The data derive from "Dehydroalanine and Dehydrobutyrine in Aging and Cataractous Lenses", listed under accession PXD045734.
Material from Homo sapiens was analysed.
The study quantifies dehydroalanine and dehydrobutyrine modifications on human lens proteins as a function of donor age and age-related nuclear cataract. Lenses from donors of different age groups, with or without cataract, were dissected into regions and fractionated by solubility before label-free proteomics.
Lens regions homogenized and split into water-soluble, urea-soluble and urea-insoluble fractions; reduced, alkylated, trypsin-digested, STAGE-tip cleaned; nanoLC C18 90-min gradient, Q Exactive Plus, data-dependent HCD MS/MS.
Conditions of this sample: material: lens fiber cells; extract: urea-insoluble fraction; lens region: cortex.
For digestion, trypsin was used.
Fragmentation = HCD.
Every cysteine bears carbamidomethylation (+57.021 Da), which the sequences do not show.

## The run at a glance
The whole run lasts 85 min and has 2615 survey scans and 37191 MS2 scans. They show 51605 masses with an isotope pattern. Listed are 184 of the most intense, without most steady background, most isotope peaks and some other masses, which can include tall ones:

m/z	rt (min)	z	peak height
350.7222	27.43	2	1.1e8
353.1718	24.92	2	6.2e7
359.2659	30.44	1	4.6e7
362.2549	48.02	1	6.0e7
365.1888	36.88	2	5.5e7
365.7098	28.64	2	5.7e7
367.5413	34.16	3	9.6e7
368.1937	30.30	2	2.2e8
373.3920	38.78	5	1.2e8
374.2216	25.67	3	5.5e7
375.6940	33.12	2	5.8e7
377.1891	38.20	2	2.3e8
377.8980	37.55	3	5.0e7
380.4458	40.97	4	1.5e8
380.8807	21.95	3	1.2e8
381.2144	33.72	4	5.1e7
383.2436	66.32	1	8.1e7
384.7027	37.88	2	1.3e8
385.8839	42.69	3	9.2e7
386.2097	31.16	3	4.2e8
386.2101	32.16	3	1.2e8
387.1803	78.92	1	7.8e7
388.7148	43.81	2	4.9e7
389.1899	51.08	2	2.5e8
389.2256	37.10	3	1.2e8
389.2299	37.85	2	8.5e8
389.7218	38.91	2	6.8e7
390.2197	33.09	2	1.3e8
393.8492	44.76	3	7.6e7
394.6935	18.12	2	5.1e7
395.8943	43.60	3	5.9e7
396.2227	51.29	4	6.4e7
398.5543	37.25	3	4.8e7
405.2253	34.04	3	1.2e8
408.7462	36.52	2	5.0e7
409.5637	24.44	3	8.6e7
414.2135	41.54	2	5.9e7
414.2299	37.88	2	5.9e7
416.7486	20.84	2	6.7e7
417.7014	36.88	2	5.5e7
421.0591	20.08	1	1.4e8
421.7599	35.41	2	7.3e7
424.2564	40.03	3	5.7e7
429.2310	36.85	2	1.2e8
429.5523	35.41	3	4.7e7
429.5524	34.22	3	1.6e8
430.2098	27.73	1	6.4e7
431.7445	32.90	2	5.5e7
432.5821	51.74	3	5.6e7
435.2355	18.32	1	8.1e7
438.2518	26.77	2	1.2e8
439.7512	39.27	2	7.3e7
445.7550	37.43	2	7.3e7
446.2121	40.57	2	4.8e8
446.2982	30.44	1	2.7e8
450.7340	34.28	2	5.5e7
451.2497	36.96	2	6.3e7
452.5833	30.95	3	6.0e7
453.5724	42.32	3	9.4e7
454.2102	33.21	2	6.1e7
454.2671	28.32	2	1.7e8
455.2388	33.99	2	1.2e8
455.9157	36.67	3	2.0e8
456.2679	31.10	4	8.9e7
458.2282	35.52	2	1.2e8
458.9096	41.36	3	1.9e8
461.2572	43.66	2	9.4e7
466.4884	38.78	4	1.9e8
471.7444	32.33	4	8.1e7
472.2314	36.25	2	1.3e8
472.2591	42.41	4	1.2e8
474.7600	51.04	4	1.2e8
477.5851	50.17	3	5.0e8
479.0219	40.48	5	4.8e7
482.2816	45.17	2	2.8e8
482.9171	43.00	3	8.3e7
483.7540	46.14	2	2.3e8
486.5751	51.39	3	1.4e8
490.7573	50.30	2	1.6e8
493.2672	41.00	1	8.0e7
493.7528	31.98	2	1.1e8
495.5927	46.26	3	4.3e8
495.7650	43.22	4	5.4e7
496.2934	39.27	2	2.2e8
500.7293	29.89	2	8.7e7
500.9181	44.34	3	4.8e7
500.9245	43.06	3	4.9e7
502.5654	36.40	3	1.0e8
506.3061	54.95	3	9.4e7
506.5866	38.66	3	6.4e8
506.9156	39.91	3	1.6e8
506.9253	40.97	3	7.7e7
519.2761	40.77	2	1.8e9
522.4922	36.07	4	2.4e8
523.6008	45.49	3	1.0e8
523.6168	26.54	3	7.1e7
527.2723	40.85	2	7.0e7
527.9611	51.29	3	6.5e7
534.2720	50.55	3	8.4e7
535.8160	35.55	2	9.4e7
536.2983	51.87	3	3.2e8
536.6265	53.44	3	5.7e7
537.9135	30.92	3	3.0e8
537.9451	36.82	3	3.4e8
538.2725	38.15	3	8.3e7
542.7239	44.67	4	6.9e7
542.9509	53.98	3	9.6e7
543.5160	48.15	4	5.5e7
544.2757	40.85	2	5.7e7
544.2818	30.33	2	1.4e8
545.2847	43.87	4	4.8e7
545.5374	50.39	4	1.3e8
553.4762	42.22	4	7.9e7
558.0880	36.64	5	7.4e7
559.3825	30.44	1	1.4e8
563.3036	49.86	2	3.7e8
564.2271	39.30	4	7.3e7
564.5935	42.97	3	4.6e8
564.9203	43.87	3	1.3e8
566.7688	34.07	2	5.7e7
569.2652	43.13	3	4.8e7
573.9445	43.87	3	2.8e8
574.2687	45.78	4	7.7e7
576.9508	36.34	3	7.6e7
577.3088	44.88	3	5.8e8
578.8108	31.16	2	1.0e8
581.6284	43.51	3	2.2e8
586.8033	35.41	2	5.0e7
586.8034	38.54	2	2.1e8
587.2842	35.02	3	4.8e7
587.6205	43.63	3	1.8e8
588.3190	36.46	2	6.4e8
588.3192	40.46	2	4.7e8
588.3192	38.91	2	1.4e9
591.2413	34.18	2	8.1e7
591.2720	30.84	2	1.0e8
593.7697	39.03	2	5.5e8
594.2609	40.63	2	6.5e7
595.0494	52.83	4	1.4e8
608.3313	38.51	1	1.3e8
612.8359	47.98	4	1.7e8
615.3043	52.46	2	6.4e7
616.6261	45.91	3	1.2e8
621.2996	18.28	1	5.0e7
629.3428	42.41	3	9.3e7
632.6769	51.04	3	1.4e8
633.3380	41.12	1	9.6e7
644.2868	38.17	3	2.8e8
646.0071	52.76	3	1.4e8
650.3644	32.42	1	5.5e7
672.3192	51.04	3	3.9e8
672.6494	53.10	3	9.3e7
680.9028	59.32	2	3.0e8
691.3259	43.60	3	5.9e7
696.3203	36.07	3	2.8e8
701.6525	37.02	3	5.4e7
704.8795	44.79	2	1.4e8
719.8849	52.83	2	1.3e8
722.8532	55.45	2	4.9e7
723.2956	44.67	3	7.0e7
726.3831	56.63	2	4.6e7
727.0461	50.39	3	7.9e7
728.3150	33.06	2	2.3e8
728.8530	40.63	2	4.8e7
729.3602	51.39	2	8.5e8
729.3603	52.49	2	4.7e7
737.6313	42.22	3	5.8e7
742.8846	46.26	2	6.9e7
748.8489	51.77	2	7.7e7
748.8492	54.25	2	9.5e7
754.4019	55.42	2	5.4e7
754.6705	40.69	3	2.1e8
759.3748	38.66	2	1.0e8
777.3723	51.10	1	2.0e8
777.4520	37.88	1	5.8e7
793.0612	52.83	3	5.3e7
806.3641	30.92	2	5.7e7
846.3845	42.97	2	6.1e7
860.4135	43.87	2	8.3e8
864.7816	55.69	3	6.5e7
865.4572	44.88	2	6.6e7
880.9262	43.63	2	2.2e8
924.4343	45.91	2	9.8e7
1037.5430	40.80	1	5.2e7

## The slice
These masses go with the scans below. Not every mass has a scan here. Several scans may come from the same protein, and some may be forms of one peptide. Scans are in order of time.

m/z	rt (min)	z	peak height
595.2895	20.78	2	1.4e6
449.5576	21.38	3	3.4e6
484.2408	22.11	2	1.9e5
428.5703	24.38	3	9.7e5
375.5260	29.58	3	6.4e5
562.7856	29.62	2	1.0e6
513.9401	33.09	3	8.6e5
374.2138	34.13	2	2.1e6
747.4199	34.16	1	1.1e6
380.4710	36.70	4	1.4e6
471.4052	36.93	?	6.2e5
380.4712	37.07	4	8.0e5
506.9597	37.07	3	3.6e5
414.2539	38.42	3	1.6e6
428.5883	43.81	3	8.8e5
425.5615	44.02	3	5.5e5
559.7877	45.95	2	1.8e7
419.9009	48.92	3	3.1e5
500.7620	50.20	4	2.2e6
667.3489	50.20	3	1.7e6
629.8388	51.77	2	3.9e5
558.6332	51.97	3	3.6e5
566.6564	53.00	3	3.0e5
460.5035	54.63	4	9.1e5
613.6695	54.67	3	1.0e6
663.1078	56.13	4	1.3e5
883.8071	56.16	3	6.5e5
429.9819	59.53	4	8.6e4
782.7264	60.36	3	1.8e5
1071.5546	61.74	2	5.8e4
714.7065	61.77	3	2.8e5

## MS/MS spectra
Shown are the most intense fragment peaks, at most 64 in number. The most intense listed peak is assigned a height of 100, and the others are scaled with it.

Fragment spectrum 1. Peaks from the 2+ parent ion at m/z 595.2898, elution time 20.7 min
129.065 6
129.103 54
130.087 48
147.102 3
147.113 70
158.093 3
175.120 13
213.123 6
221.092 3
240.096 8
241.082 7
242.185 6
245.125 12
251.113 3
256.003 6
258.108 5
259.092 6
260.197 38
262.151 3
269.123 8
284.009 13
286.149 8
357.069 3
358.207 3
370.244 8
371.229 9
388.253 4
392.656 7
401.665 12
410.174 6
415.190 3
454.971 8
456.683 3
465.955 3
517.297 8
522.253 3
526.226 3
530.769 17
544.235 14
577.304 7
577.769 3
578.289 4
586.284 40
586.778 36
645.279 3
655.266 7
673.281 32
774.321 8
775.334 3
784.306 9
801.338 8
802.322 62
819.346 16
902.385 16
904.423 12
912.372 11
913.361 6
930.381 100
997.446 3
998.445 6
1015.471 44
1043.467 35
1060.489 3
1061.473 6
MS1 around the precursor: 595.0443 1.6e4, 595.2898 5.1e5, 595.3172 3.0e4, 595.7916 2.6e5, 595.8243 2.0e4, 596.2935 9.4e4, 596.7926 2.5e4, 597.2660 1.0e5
Best hit: EREEEEQLK, firm
Peaks accounted for: [(147.113, "y1"), (260.197, "y2"), (388.253, "y3"), (517.297, "y4"), (904.423, "y7"), (530.769, "y8^2"), (286.149, "b2"), (415.190, "b3"), (544.235, "b4"), (673.281, "b5"), (802.322, "b6"), (401.665, "b6^2"), (930.381, "b7"), (1043.467, "b8"), (129.103, "y1-H2O"), (130.087, "y1-NH3"), (242.185, "y2-H2O"), (370.244, "y3-H2O"), (371.229, "y3-NH3"), (522.253, "y8-NH3^2"), (269.123, "b2-NH3"), (526.226, "b4-H2O"), (655.266, "b5-H2O"), (784.306, "b6-H2O"), (392.656, "b6-H2O^2"), (912.372, "b7-H2O"), (913.361, "b7-NH3"), (456.683, "b7-H2O^2"), (902.385, "a7"), (1015.471, "a8"), (586.284, "precursor-H2O^2"), (586.778, "precursor-NH3^2"), (240.096, "int. EQ-H2O"), (241.082, "int. EE-H2O"), (258.108, "int. EQ"), (259.092, "int. EE")]

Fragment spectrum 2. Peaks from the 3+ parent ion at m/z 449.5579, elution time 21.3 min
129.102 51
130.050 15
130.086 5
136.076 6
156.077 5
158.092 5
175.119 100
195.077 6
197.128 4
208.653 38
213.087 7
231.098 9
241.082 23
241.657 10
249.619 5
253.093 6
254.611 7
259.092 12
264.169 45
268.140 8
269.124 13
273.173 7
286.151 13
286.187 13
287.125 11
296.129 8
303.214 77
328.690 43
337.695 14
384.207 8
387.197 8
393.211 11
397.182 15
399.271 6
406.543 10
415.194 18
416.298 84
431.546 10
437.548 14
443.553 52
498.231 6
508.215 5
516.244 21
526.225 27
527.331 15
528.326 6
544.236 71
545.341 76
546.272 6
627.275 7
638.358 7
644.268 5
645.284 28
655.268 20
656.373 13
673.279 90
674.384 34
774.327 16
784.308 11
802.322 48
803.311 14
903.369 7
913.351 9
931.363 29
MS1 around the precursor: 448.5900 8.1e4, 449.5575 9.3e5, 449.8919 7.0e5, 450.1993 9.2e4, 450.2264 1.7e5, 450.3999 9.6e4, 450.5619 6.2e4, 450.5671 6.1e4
Relative to scan 1, this peptide measures about 157.09 Da heavier. Recurring here: scan 1's b2, b3, b4, b5 and b6. Moved by the same mass: that scan's y3 to 545.341 (y4 here), y4 to 674.384 (y5 here).
Best hit: EREEEEQ[Deamidated]LKR, firm
Peaks accounted for: [(175.119, "y1"), (303.214, "y2"), (416.298, "y3"), (208.653, "y3^2"), (545.341, "y4"), (273.173, "y4^2"), (674.384, "y5"), (337.695, "y5^2"), (406.543, "y9^3"), (286.151, "b2"), (415.194, "b3"), (544.236, "b4"), (673.279, "b5"), (802.322, "b6"), (931.363, "b7"), (158.092, "y1-NH3"), (286.187, "y2-NH3"), (399.271, "y3-NH3"), (527.331, "y4-H2O"), (656.373, "y5-H2O"), (328.690, "y5-H2O^2"), (393.211, "y6-H2O^2"), (268.140, "b2-H2O"), (269.124, "b2-NH3"), (397.182, "b3-H2O"), (526.225, "b4-H2O"), (655.268, "b5-H2O"), (784.308, "b6-H2O"), (913.351, "b7-H2O"), (387.197, "a3"), (516.244, "a4"), (645.284, "a5"), (774.327, "a6"), (903.369, "a7"), (443.553, "precursor-H2O^3"), (231.098, "int. EE-CO"), (241.082, "int. EE-H2O"), (259.092, "int. EE")]

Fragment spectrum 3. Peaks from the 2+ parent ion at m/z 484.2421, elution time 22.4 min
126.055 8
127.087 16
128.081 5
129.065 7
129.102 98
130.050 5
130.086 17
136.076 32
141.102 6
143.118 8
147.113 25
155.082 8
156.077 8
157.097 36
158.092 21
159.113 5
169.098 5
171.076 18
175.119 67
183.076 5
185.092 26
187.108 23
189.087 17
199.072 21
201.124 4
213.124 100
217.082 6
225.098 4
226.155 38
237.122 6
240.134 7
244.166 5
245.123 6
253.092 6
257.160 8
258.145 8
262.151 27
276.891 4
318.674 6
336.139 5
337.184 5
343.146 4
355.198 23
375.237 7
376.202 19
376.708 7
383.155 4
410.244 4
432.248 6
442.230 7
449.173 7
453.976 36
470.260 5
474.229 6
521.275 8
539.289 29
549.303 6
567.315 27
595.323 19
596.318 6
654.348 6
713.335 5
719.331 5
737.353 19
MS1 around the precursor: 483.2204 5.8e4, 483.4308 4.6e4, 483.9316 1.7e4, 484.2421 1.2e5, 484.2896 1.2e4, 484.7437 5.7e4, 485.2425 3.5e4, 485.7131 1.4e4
Best hit: ESPSPKEPP, firm
Peaks accounted for: [(213.124, "y2"), (470.260, "y4"), (567.315, "y5"), (654.348, "y6"), (376.202, "y7^2"), (217.082, "b2"), (549.303, "y5-H2O"), (318.674, "y6-H2O^2"), (199.072, "b2-H2O"), (383.155, "b4-H2O"), (737.353, "b7-H2O"), (189.087, "a2"), (355.198, "int. PKE"), (442.230, "int. SPKE")]

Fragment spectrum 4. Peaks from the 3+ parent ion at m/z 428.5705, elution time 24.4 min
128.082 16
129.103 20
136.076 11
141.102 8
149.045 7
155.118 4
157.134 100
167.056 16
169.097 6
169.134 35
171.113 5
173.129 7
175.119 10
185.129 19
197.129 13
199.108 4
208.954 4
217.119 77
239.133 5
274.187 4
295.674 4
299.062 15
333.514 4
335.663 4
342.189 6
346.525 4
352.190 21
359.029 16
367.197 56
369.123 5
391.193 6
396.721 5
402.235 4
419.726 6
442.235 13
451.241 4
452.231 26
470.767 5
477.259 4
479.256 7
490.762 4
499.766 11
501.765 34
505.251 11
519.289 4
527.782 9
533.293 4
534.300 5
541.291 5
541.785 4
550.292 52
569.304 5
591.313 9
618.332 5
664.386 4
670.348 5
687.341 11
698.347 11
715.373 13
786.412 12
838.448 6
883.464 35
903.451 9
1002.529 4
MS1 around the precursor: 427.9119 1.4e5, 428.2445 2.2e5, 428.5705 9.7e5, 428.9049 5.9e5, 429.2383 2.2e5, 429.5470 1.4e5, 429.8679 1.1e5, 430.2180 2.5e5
Best hit: unidentified

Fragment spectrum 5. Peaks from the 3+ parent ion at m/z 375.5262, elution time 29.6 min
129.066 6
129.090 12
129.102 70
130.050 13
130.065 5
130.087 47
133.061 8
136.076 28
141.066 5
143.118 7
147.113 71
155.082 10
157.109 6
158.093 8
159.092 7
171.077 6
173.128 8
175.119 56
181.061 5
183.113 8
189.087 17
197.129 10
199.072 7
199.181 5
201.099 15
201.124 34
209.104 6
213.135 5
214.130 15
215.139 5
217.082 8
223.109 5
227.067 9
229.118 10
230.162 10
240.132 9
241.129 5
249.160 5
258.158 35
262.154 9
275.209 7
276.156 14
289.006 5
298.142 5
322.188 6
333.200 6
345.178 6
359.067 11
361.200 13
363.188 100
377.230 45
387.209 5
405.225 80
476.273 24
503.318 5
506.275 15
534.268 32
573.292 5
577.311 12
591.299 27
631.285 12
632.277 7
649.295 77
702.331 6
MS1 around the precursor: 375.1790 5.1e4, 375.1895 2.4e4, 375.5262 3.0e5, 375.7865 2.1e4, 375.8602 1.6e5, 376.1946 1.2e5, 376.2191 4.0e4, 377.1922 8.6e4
Best hit: RTFEDISEK, firm
Peaks accounted for: [(147.113, "y1"), (276.156, "y2"), (363.188, "y3"), (476.273, "y4"), (591.299, "y5"), (258.158, "b2"), (405.225, "b3"), (534.268, "b4"), (649.295, "b5"), (129.102, "y1-H2O"), (130.087, "y1-NH3"), (345.178, "y3-H2O"), (573.292, "y5-H2O"), (702.331, "y6-H2O"), (241.129, "b2-NH3"), (631.285, "b5-H2O"), (230.162, "a2"), (377.230, "a3"), (506.275, "a4"), (173.128, "int. IS-CO"), (183.113, "int. IS-H2O"), (189.087, "int. SE-CO"), (199.072, "int. SE-H2O"), (201.124, "int. IS"), (217.082, "int. SE"), (229.118, "int. DI")]

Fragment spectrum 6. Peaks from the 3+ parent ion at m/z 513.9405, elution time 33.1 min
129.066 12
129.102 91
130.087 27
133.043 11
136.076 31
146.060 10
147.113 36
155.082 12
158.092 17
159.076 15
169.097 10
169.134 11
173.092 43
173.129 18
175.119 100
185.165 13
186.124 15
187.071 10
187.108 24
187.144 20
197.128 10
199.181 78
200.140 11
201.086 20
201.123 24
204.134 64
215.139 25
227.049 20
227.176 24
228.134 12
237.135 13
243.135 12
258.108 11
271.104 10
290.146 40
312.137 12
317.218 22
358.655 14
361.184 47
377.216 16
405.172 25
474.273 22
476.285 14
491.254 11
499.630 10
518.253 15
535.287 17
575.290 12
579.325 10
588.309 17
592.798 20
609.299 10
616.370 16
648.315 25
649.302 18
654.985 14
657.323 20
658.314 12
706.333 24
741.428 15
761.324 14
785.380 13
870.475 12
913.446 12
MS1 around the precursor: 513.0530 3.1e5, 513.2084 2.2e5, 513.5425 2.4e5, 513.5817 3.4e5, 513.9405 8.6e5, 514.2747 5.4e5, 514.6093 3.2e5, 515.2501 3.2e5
Best hit: LLEN[Deamidated]AQEHSTVIGK, good
Peaks accounted for: [(147.113, "y1"), (204.134, "y2"), (317.218, "y3"), (741.428, "y7"), (870.475, "y8"), (535.287, "y10^2"), (592.798, "y11^2"), (657.323, "y12^2"), (227.176, "b2"), (129.102, "y1-H2O"), (130.087, "y1-NH3"), (186.124, "y2-H2O"), (187.108, "y2-NH3"), (491.254, "y9-NH3^2"), (648.315, "y12-H2O^2"), (199.181, "a2")]

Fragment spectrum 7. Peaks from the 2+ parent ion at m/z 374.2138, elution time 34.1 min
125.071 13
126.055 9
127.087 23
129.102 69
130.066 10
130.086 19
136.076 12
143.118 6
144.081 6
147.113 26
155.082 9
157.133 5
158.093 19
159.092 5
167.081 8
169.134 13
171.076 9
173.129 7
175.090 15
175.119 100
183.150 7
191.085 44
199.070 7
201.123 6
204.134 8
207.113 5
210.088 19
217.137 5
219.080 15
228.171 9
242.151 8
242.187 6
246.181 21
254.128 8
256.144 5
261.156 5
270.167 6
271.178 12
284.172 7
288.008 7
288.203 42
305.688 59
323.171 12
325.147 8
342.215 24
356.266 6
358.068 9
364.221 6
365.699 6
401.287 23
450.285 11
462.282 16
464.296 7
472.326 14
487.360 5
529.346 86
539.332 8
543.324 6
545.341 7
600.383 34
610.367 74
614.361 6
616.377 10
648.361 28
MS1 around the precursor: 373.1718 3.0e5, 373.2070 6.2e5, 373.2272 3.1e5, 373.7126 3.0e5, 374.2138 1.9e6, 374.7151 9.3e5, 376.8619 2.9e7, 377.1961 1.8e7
Best hit: M[Oxidation]AGALLR, firm
Peaks accounted for: [(175.119, "y1"), (288.203, "y2"), (401.287, "y3"), (472.326, "y4"), (529.346, "y5"), (600.383, "y6"), (219.080, "b2"), (158.093, "y1-NH3"), (271.178, "y2-NH3"), (155.082, "b2-CH4SO"), (191.085, "a2"), (342.215, "precursor-CH4SO^2"), (365.699, "precursor-NH3^2"), (242.151, "int. GAL")]

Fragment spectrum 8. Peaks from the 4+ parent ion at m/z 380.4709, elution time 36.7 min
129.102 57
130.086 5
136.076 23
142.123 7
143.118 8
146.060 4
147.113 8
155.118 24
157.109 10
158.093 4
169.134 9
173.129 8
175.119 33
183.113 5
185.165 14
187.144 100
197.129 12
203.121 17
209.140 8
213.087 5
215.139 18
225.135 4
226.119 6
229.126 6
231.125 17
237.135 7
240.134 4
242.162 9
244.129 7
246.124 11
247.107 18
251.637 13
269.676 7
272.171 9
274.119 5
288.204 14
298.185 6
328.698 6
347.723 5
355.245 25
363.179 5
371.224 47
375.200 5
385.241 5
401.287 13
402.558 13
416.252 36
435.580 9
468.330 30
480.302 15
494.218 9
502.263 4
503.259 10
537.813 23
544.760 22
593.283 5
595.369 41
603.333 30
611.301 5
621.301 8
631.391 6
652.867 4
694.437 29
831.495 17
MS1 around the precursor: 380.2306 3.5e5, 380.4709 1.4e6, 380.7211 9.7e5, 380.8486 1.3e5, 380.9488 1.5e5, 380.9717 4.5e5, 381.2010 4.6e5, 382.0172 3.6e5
Best hit: TLVMN[Deamidated]KHVGHLLR, firm
Peaks accounted for: [(175.119, "y1"), (288.204, "y2"), (401.287, "y3"), (269.676, "y4^2"), (595.369, "y5"), (298.185, "y5^2"), (694.437, "y6"), (347.723, "y6^2"), (831.495, "y7"), (416.252, "y7^2"), (480.302, "y8^2"), (537.813, "y9^2"), (603.333, "y10^2"), (402.558, "y10^3"), (652.867, "y11^2"), (435.580, "y11^3"), (215.139, "b2"), (157.109, "y1-H2O"), (158.093, "y1-NH3"), (197.129, "b2-H2O"), (187.144, "a2"), (209.140, "int. HV-CO"), (237.135, "int. HV"), (244.129, "int. N[Deamidated]K")]

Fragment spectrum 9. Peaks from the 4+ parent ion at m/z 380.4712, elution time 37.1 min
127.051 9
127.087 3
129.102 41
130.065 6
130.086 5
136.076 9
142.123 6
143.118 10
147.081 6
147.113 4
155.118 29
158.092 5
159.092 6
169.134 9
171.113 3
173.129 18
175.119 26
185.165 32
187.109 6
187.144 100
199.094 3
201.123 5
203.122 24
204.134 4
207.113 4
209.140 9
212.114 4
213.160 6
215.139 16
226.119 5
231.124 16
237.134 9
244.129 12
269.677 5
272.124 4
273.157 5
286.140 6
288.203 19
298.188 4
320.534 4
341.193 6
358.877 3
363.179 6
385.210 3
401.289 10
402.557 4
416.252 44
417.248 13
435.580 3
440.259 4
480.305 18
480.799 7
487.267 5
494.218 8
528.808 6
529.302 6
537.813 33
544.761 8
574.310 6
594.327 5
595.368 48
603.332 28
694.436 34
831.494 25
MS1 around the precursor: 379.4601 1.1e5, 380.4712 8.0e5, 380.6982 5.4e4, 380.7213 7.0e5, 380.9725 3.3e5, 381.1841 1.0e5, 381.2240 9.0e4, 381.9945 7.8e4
The same precursor as scan 8 and at about the same time. The peaks in common include scan 8's y5^2, y6, y7, y7^2, y9^2, y10^2, y10^3 and y11^3.
Best hit: TLVMN[Deamidated]KHVGHLLR, good
Peaks accounted for: [(175.119, "y1"), (288.203, "y2"), (401.289, "y3"), (269.677, "y4^2"), (595.368, "y5"), (298.188, "y5^2"), (694.436, "y6"), (831.494, "y7"), (416.252, "y7^2"), (320.534, "y8^3"), (537.813, "y9^2"), (358.877, "y9^3"), (603.332, "y10^2"), (402.557, "y10^3"), (435.580, "y11^3"), (215.139, "b2"), (158.092, "y1-NH3"), (529.302, "y9-NH3^2"), (187.144, "a2"), (185.165, "int. LV-CO"), (209.140, "int. HV-CO"), (213.160, "int. LV"), (237.134, "int. HV"), (244.129, "int. N[Deamidated]K")]

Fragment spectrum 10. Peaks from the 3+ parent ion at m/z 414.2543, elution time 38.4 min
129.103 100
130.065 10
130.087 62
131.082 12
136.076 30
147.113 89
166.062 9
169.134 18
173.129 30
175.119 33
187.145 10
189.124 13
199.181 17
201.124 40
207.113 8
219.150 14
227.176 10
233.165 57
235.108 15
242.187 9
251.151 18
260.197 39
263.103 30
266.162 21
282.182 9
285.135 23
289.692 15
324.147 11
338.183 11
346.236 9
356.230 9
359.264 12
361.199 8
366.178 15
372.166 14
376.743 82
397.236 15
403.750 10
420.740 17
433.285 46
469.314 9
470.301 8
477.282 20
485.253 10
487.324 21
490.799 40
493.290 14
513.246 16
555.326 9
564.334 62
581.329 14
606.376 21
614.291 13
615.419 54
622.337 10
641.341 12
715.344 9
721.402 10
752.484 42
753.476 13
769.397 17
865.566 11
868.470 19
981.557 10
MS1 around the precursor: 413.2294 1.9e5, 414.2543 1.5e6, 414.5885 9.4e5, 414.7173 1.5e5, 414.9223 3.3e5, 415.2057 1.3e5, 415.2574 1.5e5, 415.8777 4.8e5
Best hit: LFDIHKQVLK, firm
Peaks accounted for: [(147.113, "y1"), (260.197, "y2"), (359.264, "y3"), (487.324, "y4"), (615.419, "y5"), (752.484, "y6"), (376.743, "y6^2"), (865.566, "y7"), (433.285, "y7^2"), (490.799, "y8^2"), (564.334, "y9^2"), (981.557, "b8"), (129.103, "y1-H2O"), (130.087, "y1-NH3"), (242.187, "y2-H2O"), (469.314, "y4-H2O"), (470.301, "y4-NH3"), (555.326, "y9-H2O^2"), (233.165, "a2"), (235.108, "int. FD-CO"), (251.151, "int. IH"), (263.103, "int. FD"), (266.162, "int. HK"), (356.230, "int. KQV"), (366.178, "int. DIH"), (493.290, "int. HKQV"), (513.246, "int. FDIH")]

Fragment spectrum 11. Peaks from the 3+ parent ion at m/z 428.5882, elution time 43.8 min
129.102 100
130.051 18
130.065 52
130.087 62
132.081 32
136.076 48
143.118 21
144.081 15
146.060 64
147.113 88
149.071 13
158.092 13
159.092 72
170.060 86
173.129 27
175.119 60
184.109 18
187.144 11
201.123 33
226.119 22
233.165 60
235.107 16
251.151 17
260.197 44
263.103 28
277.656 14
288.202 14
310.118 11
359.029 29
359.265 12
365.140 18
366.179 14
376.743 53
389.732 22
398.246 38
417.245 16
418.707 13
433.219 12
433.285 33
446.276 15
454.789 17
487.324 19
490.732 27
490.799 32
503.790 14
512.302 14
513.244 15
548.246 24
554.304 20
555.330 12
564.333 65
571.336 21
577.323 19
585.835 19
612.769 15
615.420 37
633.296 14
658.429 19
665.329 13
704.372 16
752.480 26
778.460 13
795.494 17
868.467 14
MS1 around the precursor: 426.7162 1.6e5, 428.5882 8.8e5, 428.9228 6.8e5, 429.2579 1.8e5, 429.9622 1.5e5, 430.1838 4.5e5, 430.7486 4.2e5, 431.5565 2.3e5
Compared with scan 10, this peptide measures about 43.00 Da heavier. The peaks in common include scan 10's y3, y4, y5, y6, y6^2, y7^2, y8^2 and y9^2.
Best hit: [Carbamyl]-LFDIHKQVLK, fair / LFDIHK[Carbamyl]QVLK, speculative
Peaks accounted for (first sequence): [(147.113, "y1"), (260.197, "y2"), (359.265, "y3"), (487.324, "y4"), (615.420, "y5"), (752.480, "y6"), (376.743, "y6^2"), (433.285, "y7^2"), (490.799, "y8^2"), (564.333, "y9^2"), (130.087, "y1-NH3"), (555.330, "y9-H2O^2"), (129.102, "a1"), (366.179, "int. DIH"), (513.244, "int. FDIH")]

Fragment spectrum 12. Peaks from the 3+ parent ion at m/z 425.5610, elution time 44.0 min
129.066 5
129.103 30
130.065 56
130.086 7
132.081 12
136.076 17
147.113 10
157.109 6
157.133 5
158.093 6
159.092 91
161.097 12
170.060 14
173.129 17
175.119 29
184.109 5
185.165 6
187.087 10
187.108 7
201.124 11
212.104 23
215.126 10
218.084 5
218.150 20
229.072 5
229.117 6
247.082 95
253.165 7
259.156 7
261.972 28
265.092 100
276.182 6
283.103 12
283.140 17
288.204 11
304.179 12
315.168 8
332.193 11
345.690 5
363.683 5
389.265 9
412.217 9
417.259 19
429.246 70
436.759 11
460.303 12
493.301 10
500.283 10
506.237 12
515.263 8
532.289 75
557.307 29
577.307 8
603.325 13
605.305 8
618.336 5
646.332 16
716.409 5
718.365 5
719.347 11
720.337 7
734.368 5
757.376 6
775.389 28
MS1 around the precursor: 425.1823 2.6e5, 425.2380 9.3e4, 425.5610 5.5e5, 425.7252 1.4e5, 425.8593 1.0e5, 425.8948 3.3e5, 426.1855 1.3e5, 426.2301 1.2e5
Best hit: RFLDWGAPNAK, firm
Peaks accounted for: [(147.113, "y1"), (218.150, "y2"), (332.193, "y3"), (429.246, "y4"), (215.126, "y4^2"), (500.283, "y5"), (557.307, "y6"), (304.179, "b2"), (417.259, "b3"), (532.289, "b4"), (718.365, "b5"), (775.389, "b6"), (129.103, "y1-H2O"), (130.086, "y1-NH3"), (201.124, "y2-NH3"), (315.168, "y3-NH3"), (412.217, "y4-NH3"), (363.683, "y7-NH3^2"), (515.263, "b4-NH3"), (757.376, "b6-H2O"), (276.182, "a2"), (389.265, "a3"), (129.066, "int. GA"), (184.109, "int. PN-CO"), (212.104, "int. PN"), (229.117, "int. LD"), (283.140, "int. APN"), (159.092, "immonium W")]

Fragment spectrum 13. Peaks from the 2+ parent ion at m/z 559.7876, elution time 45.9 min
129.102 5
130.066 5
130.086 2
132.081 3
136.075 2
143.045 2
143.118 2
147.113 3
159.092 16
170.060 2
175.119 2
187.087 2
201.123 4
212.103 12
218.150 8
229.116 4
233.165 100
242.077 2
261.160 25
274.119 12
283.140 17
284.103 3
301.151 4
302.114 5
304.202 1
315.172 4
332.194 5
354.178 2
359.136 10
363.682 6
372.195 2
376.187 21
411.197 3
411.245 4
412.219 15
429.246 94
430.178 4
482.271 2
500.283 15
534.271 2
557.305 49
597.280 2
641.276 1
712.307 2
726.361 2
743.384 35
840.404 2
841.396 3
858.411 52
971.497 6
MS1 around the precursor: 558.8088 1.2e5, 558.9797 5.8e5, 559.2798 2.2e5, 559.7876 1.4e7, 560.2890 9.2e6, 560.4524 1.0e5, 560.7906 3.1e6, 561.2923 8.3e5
Compared with scan 12, this peptide measures about 156.10 Da lighter. Recurring here: scan 12's y1, y2, y3, y4, y5 and y6. Shifted by that mass: scan 12's b3 to 261.160 (b2 here), b4 to 376.187 (b3 here).
Best hit: FLDWGAPNAK, firm
Peaks accounted for: [(147.113, "y1"), (218.150, "y2"), (332.194, "y3"), (429.246, "y4"), (500.283, "y5"), (557.305, "y6"), (743.384, "y7"), (372.195, "y7^2"), (858.411, "y8"), (971.497, "y9"), (261.160, "b2"), (376.187, "b3"), (129.102, "y1-H2O"), (130.086, "y1-NH3"), (201.123, "y2-NH3"), (412.219, "y4-NH3"), (726.361, "y7-NH3"), (363.682, "y7-NH3^2"), (840.404, "y8-H2O"), (233.165, "a2"), (212.103, "int. PN"), (274.119, "int. DW-CO"), (283.140, "int. APN"), (302.114, "int. DW"), (354.178, "int. APNA"), (359.136, "int. DWG"), (159.092, "immonium W")]

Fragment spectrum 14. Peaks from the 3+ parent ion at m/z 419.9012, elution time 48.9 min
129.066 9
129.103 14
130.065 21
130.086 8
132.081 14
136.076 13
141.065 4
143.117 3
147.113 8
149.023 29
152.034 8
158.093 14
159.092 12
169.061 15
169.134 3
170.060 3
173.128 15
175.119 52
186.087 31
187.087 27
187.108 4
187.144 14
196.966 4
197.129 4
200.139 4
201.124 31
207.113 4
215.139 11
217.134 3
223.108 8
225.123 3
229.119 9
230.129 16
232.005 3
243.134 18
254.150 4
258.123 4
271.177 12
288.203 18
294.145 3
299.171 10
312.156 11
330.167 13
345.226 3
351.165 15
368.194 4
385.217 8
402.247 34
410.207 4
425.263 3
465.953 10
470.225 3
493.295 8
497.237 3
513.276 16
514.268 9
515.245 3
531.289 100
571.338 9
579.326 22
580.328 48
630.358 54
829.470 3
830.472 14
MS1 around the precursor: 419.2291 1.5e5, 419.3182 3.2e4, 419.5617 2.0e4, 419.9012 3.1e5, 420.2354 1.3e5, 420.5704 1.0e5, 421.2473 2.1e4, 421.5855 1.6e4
Best hit: GQLESIVENIR, firm
Peaks accounted for: [(175.119, "y1"), (288.203, "y2"), (402.247, "y3"), (531.289, "y4"), (630.358, "y5"), (830.472, "y7"), (186.087, "b2"), (299.171, "b3"), (515.245, "b5"), (385.217, "y3-NH3"), (513.276, "y4-H2O"), (514.268, "y4-NH3"), (169.061, "b2-NH3"), (410.207, "b4-H2O"), (497.237, "b5-H2O"), (158.093, "a2"), (271.177, "a3"), (173.128, "int. SI-CO"), (201.124, "int. SI"), (215.139, "int. LE-CO"), (225.123, "int. LE-H2O"), (229.119, "int. VE"), (243.134, "int. LE"), (312.156, "int. LES-H2O"), (330.167, "int. LES")]

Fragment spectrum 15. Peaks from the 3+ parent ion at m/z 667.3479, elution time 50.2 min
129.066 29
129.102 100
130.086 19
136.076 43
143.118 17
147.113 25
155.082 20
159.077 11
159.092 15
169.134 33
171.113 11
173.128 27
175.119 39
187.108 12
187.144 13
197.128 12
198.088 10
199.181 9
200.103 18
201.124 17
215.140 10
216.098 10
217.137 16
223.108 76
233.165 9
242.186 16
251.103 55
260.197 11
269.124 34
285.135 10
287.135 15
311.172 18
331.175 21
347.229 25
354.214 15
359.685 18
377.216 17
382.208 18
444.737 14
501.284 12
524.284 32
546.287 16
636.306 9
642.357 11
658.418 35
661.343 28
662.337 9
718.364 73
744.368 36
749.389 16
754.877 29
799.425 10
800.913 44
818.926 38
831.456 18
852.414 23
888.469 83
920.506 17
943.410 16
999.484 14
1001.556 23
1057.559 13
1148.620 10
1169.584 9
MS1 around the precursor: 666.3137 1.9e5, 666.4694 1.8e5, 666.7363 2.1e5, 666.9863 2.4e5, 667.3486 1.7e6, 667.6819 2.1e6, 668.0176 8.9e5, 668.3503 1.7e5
Best hit: SYIKGTSDFLGLGHFTTR, firm
Peaks accounted for: [(175.119, "y1"), (377.216, "y3"), (524.284, "y4"), (661.343, "y5"), (331.175, "y5^2"), (718.364, "y6"), (359.685, "y6^2"), (831.456, "y7"), (888.469, "y8"), (444.737, "y8^2"), (1001.556, "y9"), (501.284, "y9^2"), (1148.620, "y10"), (754.877, "y14^2"), (818.926, "y15^2"), (546.287, "y15^3"), (251.103, "b2"), (852.414, "b8"), (999.484, "b9"), (1169.584, "b11"), (223.108, "a2"), (143.118, "int. LG-CO"), (159.077, "int. GT"), (171.113, "int. LG"), (242.186, "int. IK"), (285.135, "int. HF"), (136.076, "immonium Y")]

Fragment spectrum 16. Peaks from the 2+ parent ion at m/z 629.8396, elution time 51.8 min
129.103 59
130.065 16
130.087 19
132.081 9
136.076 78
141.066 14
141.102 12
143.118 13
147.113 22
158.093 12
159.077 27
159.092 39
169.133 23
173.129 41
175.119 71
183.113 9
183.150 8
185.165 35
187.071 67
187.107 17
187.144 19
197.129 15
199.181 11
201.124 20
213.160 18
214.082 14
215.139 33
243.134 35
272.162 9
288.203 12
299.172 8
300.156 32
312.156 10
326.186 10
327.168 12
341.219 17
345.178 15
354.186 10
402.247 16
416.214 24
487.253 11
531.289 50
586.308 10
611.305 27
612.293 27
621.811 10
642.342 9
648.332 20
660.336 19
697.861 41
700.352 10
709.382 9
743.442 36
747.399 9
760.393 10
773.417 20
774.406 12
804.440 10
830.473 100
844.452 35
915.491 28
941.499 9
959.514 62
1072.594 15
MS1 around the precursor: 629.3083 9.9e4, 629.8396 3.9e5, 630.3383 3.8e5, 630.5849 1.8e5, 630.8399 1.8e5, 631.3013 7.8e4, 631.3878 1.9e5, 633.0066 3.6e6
Relative to scan 14, the neutral mass is about 0.98 Da heavier. Shared peaks include that scan's y1, y2, y3, y4 and y7. Shifted by that mass: scan 14's b2 to 187.071, b3 to 300.156.
Best hit: GQ[Deamidated]LESIVENIR, firm
Peaks accounted for: [(175.119, "y1"), (288.203, "y2"), (402.247, "y3"), (531.289, "y4"), (743.442, "y6"), (830.473, "y7"), (959.514, "y8"), (1072.594, "y9"), (187.071, "b2"), (300.156, "b3"), (158.093, "y1-NH3"), (941.499, "y8-H2O"), (611.305, "b6-H2O"), (612.293, "b6-NH3"), (159.077, "a2"), (272.162, "a3")]

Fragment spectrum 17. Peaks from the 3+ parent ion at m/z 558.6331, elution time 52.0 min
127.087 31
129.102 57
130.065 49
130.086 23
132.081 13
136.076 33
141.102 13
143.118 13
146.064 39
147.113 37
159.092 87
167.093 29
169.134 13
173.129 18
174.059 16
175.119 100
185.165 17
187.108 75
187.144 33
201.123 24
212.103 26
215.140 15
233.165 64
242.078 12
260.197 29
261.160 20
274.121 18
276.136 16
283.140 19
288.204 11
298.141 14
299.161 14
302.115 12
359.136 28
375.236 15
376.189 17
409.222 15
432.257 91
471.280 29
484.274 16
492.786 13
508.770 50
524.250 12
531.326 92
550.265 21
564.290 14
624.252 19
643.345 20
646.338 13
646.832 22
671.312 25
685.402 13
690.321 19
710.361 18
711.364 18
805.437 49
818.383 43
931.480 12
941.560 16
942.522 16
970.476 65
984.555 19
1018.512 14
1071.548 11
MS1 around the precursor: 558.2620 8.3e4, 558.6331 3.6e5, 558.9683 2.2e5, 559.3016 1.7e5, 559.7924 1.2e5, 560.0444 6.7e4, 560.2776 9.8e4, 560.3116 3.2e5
Against scan 13, the neutral mass is about 555.32 Da heavier. Recurring here: that scan's b2 and b3. Moved by the same mass: that scan's y4 to 984.555 (y9 here).
Best hit: FLDWGAPNAK[Carbamyl]VGSLR, good
Peaks accounted for: [(175.119, "y1"), (288.204, "y2"), (375.236, "y3"), (432.257, "y4"), (531.326, "y5"), (984.555, "y9"), (492.786, "y9^2"), (261.160, "b2"), (376.189, "b3"), (690.321, "b6"), (685.402, "y6-NH3"), (484.274, "y9-NH3^2"), (233.165, "a2"), (283.140, "int. APN"), (359.136, "int. DWG"), (159.092, "immonium W")]

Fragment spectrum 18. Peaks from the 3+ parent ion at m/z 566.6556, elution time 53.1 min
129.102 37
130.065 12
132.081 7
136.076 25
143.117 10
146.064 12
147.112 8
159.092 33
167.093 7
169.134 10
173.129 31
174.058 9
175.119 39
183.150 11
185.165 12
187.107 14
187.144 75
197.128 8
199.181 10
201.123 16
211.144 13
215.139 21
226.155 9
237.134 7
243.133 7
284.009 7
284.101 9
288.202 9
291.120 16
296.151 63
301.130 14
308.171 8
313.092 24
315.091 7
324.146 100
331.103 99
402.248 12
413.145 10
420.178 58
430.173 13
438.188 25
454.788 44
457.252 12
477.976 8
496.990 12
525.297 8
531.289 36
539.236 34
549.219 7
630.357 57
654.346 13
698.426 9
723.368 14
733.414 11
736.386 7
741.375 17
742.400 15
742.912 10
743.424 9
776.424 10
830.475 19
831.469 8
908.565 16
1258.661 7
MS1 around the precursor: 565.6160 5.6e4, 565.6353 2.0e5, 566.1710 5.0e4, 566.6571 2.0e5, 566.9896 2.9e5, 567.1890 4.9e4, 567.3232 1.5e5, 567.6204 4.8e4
Against scan 16, this peptide measures about 439.28 Da heavier. The peaks in common include scan 16's y1, y2, y3, y4 and y7.
Best hit: TLPKGQ[Deamidated]LESIVENIR, good
Peaks accounted for: [(175.119, "y1"), (288.202, "y2"), (402.248, "y3"), (531.289, "y4"), (630.357, "y5"), (830.475, "y7"), (1258.661, "y11"), (215.139, "b2"), (733.414, "y13-H2O^2"), (197.128, "b2-H2O"), (187.144, "a2"), (654.346, "int. PKGQ[Deamidated]LE")]

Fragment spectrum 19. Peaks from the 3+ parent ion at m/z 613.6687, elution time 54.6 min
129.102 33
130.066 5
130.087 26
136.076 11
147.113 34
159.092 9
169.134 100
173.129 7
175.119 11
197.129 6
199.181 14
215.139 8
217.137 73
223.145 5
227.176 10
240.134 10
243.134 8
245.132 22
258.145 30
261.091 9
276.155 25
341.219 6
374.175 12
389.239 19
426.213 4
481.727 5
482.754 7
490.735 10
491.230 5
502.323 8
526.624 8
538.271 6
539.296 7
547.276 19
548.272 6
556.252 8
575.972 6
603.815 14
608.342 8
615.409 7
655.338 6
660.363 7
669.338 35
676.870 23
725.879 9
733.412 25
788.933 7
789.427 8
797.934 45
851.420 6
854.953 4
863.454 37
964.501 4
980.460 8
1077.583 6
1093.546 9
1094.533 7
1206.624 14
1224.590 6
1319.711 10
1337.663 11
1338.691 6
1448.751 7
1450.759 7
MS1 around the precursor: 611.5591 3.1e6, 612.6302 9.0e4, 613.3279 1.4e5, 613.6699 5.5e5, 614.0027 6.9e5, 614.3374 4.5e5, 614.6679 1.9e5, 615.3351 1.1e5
Best hit: LMELHRQ[Deamidated]WELLLEK, good
Peaks accounted for: [(147.113, "y1"), (276.155, "y2"), (389.239, "y3"), (502.323, "y4"), (615.409, "y5"), (608.342, "y9^2"), (676.870, "y10^2"), (733.412, "y11^2"), (797.934, "y12^2"), (863.454, "y13^2"), (575.972, "y13^3"), (245.132, "b2"), (374.175, "b3"), (548.272, "b8^2"), (1224.590, "b9"), (1337.663, "b10"), (669.338, "b10^2"), (1450.759, "b11"), (725.879, "b11^2"), (129.102, "y1-H2O"), (130.087, "y1-NH3"), (258.145, "y2-H2O"), (788.933, "y12-H2O^2"), (789.427, "y12-NH3^2"), (217.137, "a2"), (199.181, "int. LL-CO"), (215.139, "int. EL-CO"), (227.176, "int. LL"), (243.134, "int. EL"), (261.091, "int. ME"), (159.092, "immonium W")]

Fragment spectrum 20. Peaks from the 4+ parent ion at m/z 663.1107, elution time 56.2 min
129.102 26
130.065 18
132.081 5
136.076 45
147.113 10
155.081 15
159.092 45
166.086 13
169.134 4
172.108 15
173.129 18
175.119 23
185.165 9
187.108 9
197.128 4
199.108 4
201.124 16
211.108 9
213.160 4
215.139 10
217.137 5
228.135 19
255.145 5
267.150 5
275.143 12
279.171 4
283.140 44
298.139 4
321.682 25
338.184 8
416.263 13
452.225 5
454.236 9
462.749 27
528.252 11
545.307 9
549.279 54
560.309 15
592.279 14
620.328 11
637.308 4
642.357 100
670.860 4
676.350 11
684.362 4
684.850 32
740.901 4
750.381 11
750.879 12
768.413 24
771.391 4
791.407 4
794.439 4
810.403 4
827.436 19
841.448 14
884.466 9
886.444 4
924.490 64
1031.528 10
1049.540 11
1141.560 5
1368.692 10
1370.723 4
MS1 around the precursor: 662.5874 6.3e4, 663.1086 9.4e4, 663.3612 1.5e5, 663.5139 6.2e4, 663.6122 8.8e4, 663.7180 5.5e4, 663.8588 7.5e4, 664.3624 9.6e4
Best hit: VQQELSRPGMLEMLLPGQPEAVAR, good
Peaks accounted for: [(175.119, "y1"), (416.263, "y4"), (545.307, "y5"), (642.357, "y6"), (321.682, "y6^2"), (827.436, "y8"), (924.490, "y9"), (462.749, "y9^2"), (228.135, "b2"), (841.448, "b7"), (620.328, "b11^2"), (1368.692, "b12"), (684.850, "b12^2"), (810.403, "y8-NH3"), (454.236, "y9-NH3^2"), (211.108, "b2-NH3"), (338.184, "b3-H2O"), (155.081, "int. PG"), (173.129, "int. LS-CO"), (201.124, "int. LS"), (283.140, "int. PGQ"), (298.139, "int. PEA"), (528.252, "int. PGMLE")]

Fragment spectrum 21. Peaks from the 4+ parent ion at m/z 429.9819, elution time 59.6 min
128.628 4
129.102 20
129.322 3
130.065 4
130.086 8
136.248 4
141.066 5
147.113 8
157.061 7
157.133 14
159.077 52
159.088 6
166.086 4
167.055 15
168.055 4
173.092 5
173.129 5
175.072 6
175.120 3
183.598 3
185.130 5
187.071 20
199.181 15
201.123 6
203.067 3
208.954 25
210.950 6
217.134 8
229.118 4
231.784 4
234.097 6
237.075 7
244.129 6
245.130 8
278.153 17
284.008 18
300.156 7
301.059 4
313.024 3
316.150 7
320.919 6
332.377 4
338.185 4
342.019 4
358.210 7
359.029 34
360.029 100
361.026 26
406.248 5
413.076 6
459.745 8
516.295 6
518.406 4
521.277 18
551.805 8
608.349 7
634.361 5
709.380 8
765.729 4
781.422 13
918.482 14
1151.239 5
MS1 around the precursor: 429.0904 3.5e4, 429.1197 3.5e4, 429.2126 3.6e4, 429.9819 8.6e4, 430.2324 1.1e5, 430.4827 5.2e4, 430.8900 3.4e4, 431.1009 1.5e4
Best hit: DALSDLALHFLN[Deamidated]KMK, firm
Peaks accounted for: [(147.113, "y1"), (278.153, "y2"), (406.248, "y3"), (521.277, "y4"), (634.361, "y5"), (781.422, "y6"), (918.482, "y7"), (459.745, "y7^2"), (516.295, "y8^2"), (551.805, "y9^2"), (608.349, "y10^2"), (709.380, "y12^2"), (187.071, "b2"), (300.156, "b3"), (129.102, "y1-H2O"), (130.086, "y1-NH3"), (159.077, "a2"), (316.150, "int. LSD")]

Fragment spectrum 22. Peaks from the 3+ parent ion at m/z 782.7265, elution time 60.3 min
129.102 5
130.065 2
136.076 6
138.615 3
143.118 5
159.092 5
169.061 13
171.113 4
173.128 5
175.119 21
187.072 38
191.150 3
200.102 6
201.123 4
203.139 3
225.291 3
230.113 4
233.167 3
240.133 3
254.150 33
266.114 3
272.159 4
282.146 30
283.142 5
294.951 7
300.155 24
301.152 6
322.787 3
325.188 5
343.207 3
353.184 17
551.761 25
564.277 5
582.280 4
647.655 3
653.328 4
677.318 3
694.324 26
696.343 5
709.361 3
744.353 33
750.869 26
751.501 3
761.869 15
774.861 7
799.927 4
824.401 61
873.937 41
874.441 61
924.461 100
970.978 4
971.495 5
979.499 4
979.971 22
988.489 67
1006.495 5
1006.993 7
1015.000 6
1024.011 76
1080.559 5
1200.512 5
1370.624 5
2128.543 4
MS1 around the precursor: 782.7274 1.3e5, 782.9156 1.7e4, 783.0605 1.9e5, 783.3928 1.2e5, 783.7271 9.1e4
Best hit: EGIAQTVFLGLN[Deamidated]RSDYMFQR, firm
Peaks accounted for: [(175.119, "y1"), (744.353, "y5"), (551.761, "y8^2"), (694.324, "y11^2"), (750.869, "y12^2"), (824.401, "y13^2"), (873.937, "y14^2"), (924.461, "y15^2"), (988.489, "y16^2"), (1024.011, "y17^2"), (1080.559, "y18^2"), (187.072, "b2"), (300.155, "b3"), (1200.512, "y9-NH3"), (1370.624, "y11-NH3"), (979.499, "y16-H2O^2"), (979.971, "y16-NH3^2"), (1015.000, "y17-H2O^2"), (169.061, "b2-H2O"), (282.146, "b3-H2O"), (353.184, "b4-H2O"), (874.441, "b16-H2O^2"), (272.159, "a3"), (143.118, "int. GI-CO"), (171.113, "int. GI"), (173.128, "int. TV-CO"), (200.102, "int. AQ"), (201.123, "int. TV"), (230.113, "int. QT"), (283.142, "int. AQT-H2O"), (301.152, "int. AQT"), (136.076, "immonium Y")]

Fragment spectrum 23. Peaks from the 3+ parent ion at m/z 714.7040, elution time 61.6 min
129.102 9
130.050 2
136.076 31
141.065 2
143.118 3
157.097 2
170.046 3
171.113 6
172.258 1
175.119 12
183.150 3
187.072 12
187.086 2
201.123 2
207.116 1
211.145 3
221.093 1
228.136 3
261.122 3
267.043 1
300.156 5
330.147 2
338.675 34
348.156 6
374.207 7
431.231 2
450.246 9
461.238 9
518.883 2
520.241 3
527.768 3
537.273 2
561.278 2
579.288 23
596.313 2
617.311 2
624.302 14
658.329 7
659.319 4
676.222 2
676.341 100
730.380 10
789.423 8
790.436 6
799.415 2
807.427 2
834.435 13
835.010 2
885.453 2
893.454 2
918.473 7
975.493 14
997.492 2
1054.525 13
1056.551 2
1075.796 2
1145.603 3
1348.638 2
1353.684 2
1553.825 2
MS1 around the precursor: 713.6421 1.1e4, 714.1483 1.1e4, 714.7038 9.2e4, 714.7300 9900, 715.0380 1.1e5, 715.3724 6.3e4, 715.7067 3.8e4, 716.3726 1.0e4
Best hit: SPYLYPLYGLGELPQ[Deamidated]GFAR, firm
Peaks accounted for: [(175.119, "y1"), (450.246, "y4"), (579.288, "y5"), (676.341, "y6"), (338.675, "y6^2"), (789.423, "y7"), (918.473, "y8"), (975.493, "y9"), (1145.603, "y11"), (348.156, "b3"), (461.238, "b4"), (624.302, "b5"), (834.435, "b7"), (997.492, "b8"), (1054.525, "b9"), (1353.684, "b12"), (659.319, "y6-NH3"), (330.147, "b3-H2O"), (157.097, "a2"), (143.118, "int. GL-CO"), (171.113, "int. GL"), (183.150, "int. PL-CO"), (187.072, "int. GE"), (211.145, "int. PL"), (221.093, "int. YG"), (228.136, "int. GLG"), (261.122, "int. PY"), (300.156, "int. LGE"), (374.207, "int. PYL"), (431.231, "int. PLYG"), (537.273, "int. PYLY"), (136.076, "immonium Y")]

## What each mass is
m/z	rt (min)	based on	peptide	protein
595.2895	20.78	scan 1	EREEEEQLK	GJA3
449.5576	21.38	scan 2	EREEEEQ[Deamidated]LKR	GJA3
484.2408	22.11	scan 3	ESPSPKEPP	GJA3
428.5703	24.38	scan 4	unknown	-
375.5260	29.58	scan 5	RTFEDISEK	GSS
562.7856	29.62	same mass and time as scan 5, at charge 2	RTFEDISEK	GSS
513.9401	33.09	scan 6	LLEN[Deamidated]AQEHSTVIGK	GJA3
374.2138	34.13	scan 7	M[Oxidation]AGALLR	GJA3
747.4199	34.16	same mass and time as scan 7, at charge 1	M[Oxidation]AGALLR	GJA3
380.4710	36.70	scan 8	TLVMN[Deamidated]KHVGHLLR	GSS
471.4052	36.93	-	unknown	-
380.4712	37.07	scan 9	TLVMN[Deamidated]KHVGHLLR	GSS
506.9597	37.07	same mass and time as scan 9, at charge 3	TLVMN[Deamidated]KHVGHLLR	GSS
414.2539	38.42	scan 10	LFDIHKQVLK	GSS
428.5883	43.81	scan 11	[Carbamyl]-LFDIHKQVLK (site uncertain)	GSS
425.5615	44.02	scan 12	RFLDWGAPNAK	CRYGB
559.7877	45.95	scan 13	FLDWGAPNAK	CRYGB
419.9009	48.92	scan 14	GQLESIVENIR	PFKL
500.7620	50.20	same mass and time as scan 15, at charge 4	SYIKGTSDFLGLGHFTTR	LCTL
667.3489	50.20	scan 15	SYIKGTSDFLGLGHFTTR	LCTL
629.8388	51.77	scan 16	GQ[Deamidated]LESIVENIR	PFKL
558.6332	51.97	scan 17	FLDWGAPNAK[Carbamyl]VGSLR	CRYGB
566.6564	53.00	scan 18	TLPKGQ[Deamidated]LESIVENIR	PFKL
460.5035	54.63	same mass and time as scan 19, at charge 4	LMELHRQ[Deamidated]WELLLEK	SPTAN1
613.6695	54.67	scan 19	LMELHRQ[Deamidated]WELLLEK	SPTAN1
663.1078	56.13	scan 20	VQQELSRPGMLEMLLPGQPEAVAR	GSS
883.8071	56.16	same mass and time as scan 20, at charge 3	VQQELSRPGMLEMLLPGQPEAVAR	GSS
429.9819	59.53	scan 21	DALSDLALHFLN[Deamidated]KMK	CCT4
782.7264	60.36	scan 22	EGIAQTVFLGLN[Deamidated]RSDYMFQR	GSS
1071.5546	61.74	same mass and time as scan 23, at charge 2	SPYLYPLYGLGELPQ[Deamidated]GFAR	GDI1 (or a close relative)
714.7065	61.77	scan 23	SPYLYPLYGLGELPQ[Deamidated]GFAR	GDI1 (or a close relative)

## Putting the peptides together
- Scans 1, 2, 3, 6 and 7: 5 peptides of Gap junction alpha-3 protein (GJA3, Q9Y6H8). These scans cover residues 10-23, 108-126 and 141-147 of its 435 residues.
- Scans 5, 8, 9, 10, 11, 20 and 22: 5 peptides of Glutathione synthetase (GSS, P48637). These scans cover residues 103-132, 237-245, 307-330 and 438-450 of its 474 residues.
- Scans 12, 13 and 17: 3 peptides of Gamma-crystallin B (CRYGB, P07316). These scans cover residues 154-169 of its 175 residues.
- Scans 14, 16 and 18: 2 peptides of ATP-dependent 6-phosphofructokinase, liver type (PFKL, P17858). These scans cover residues 471-485 of its 780 residues.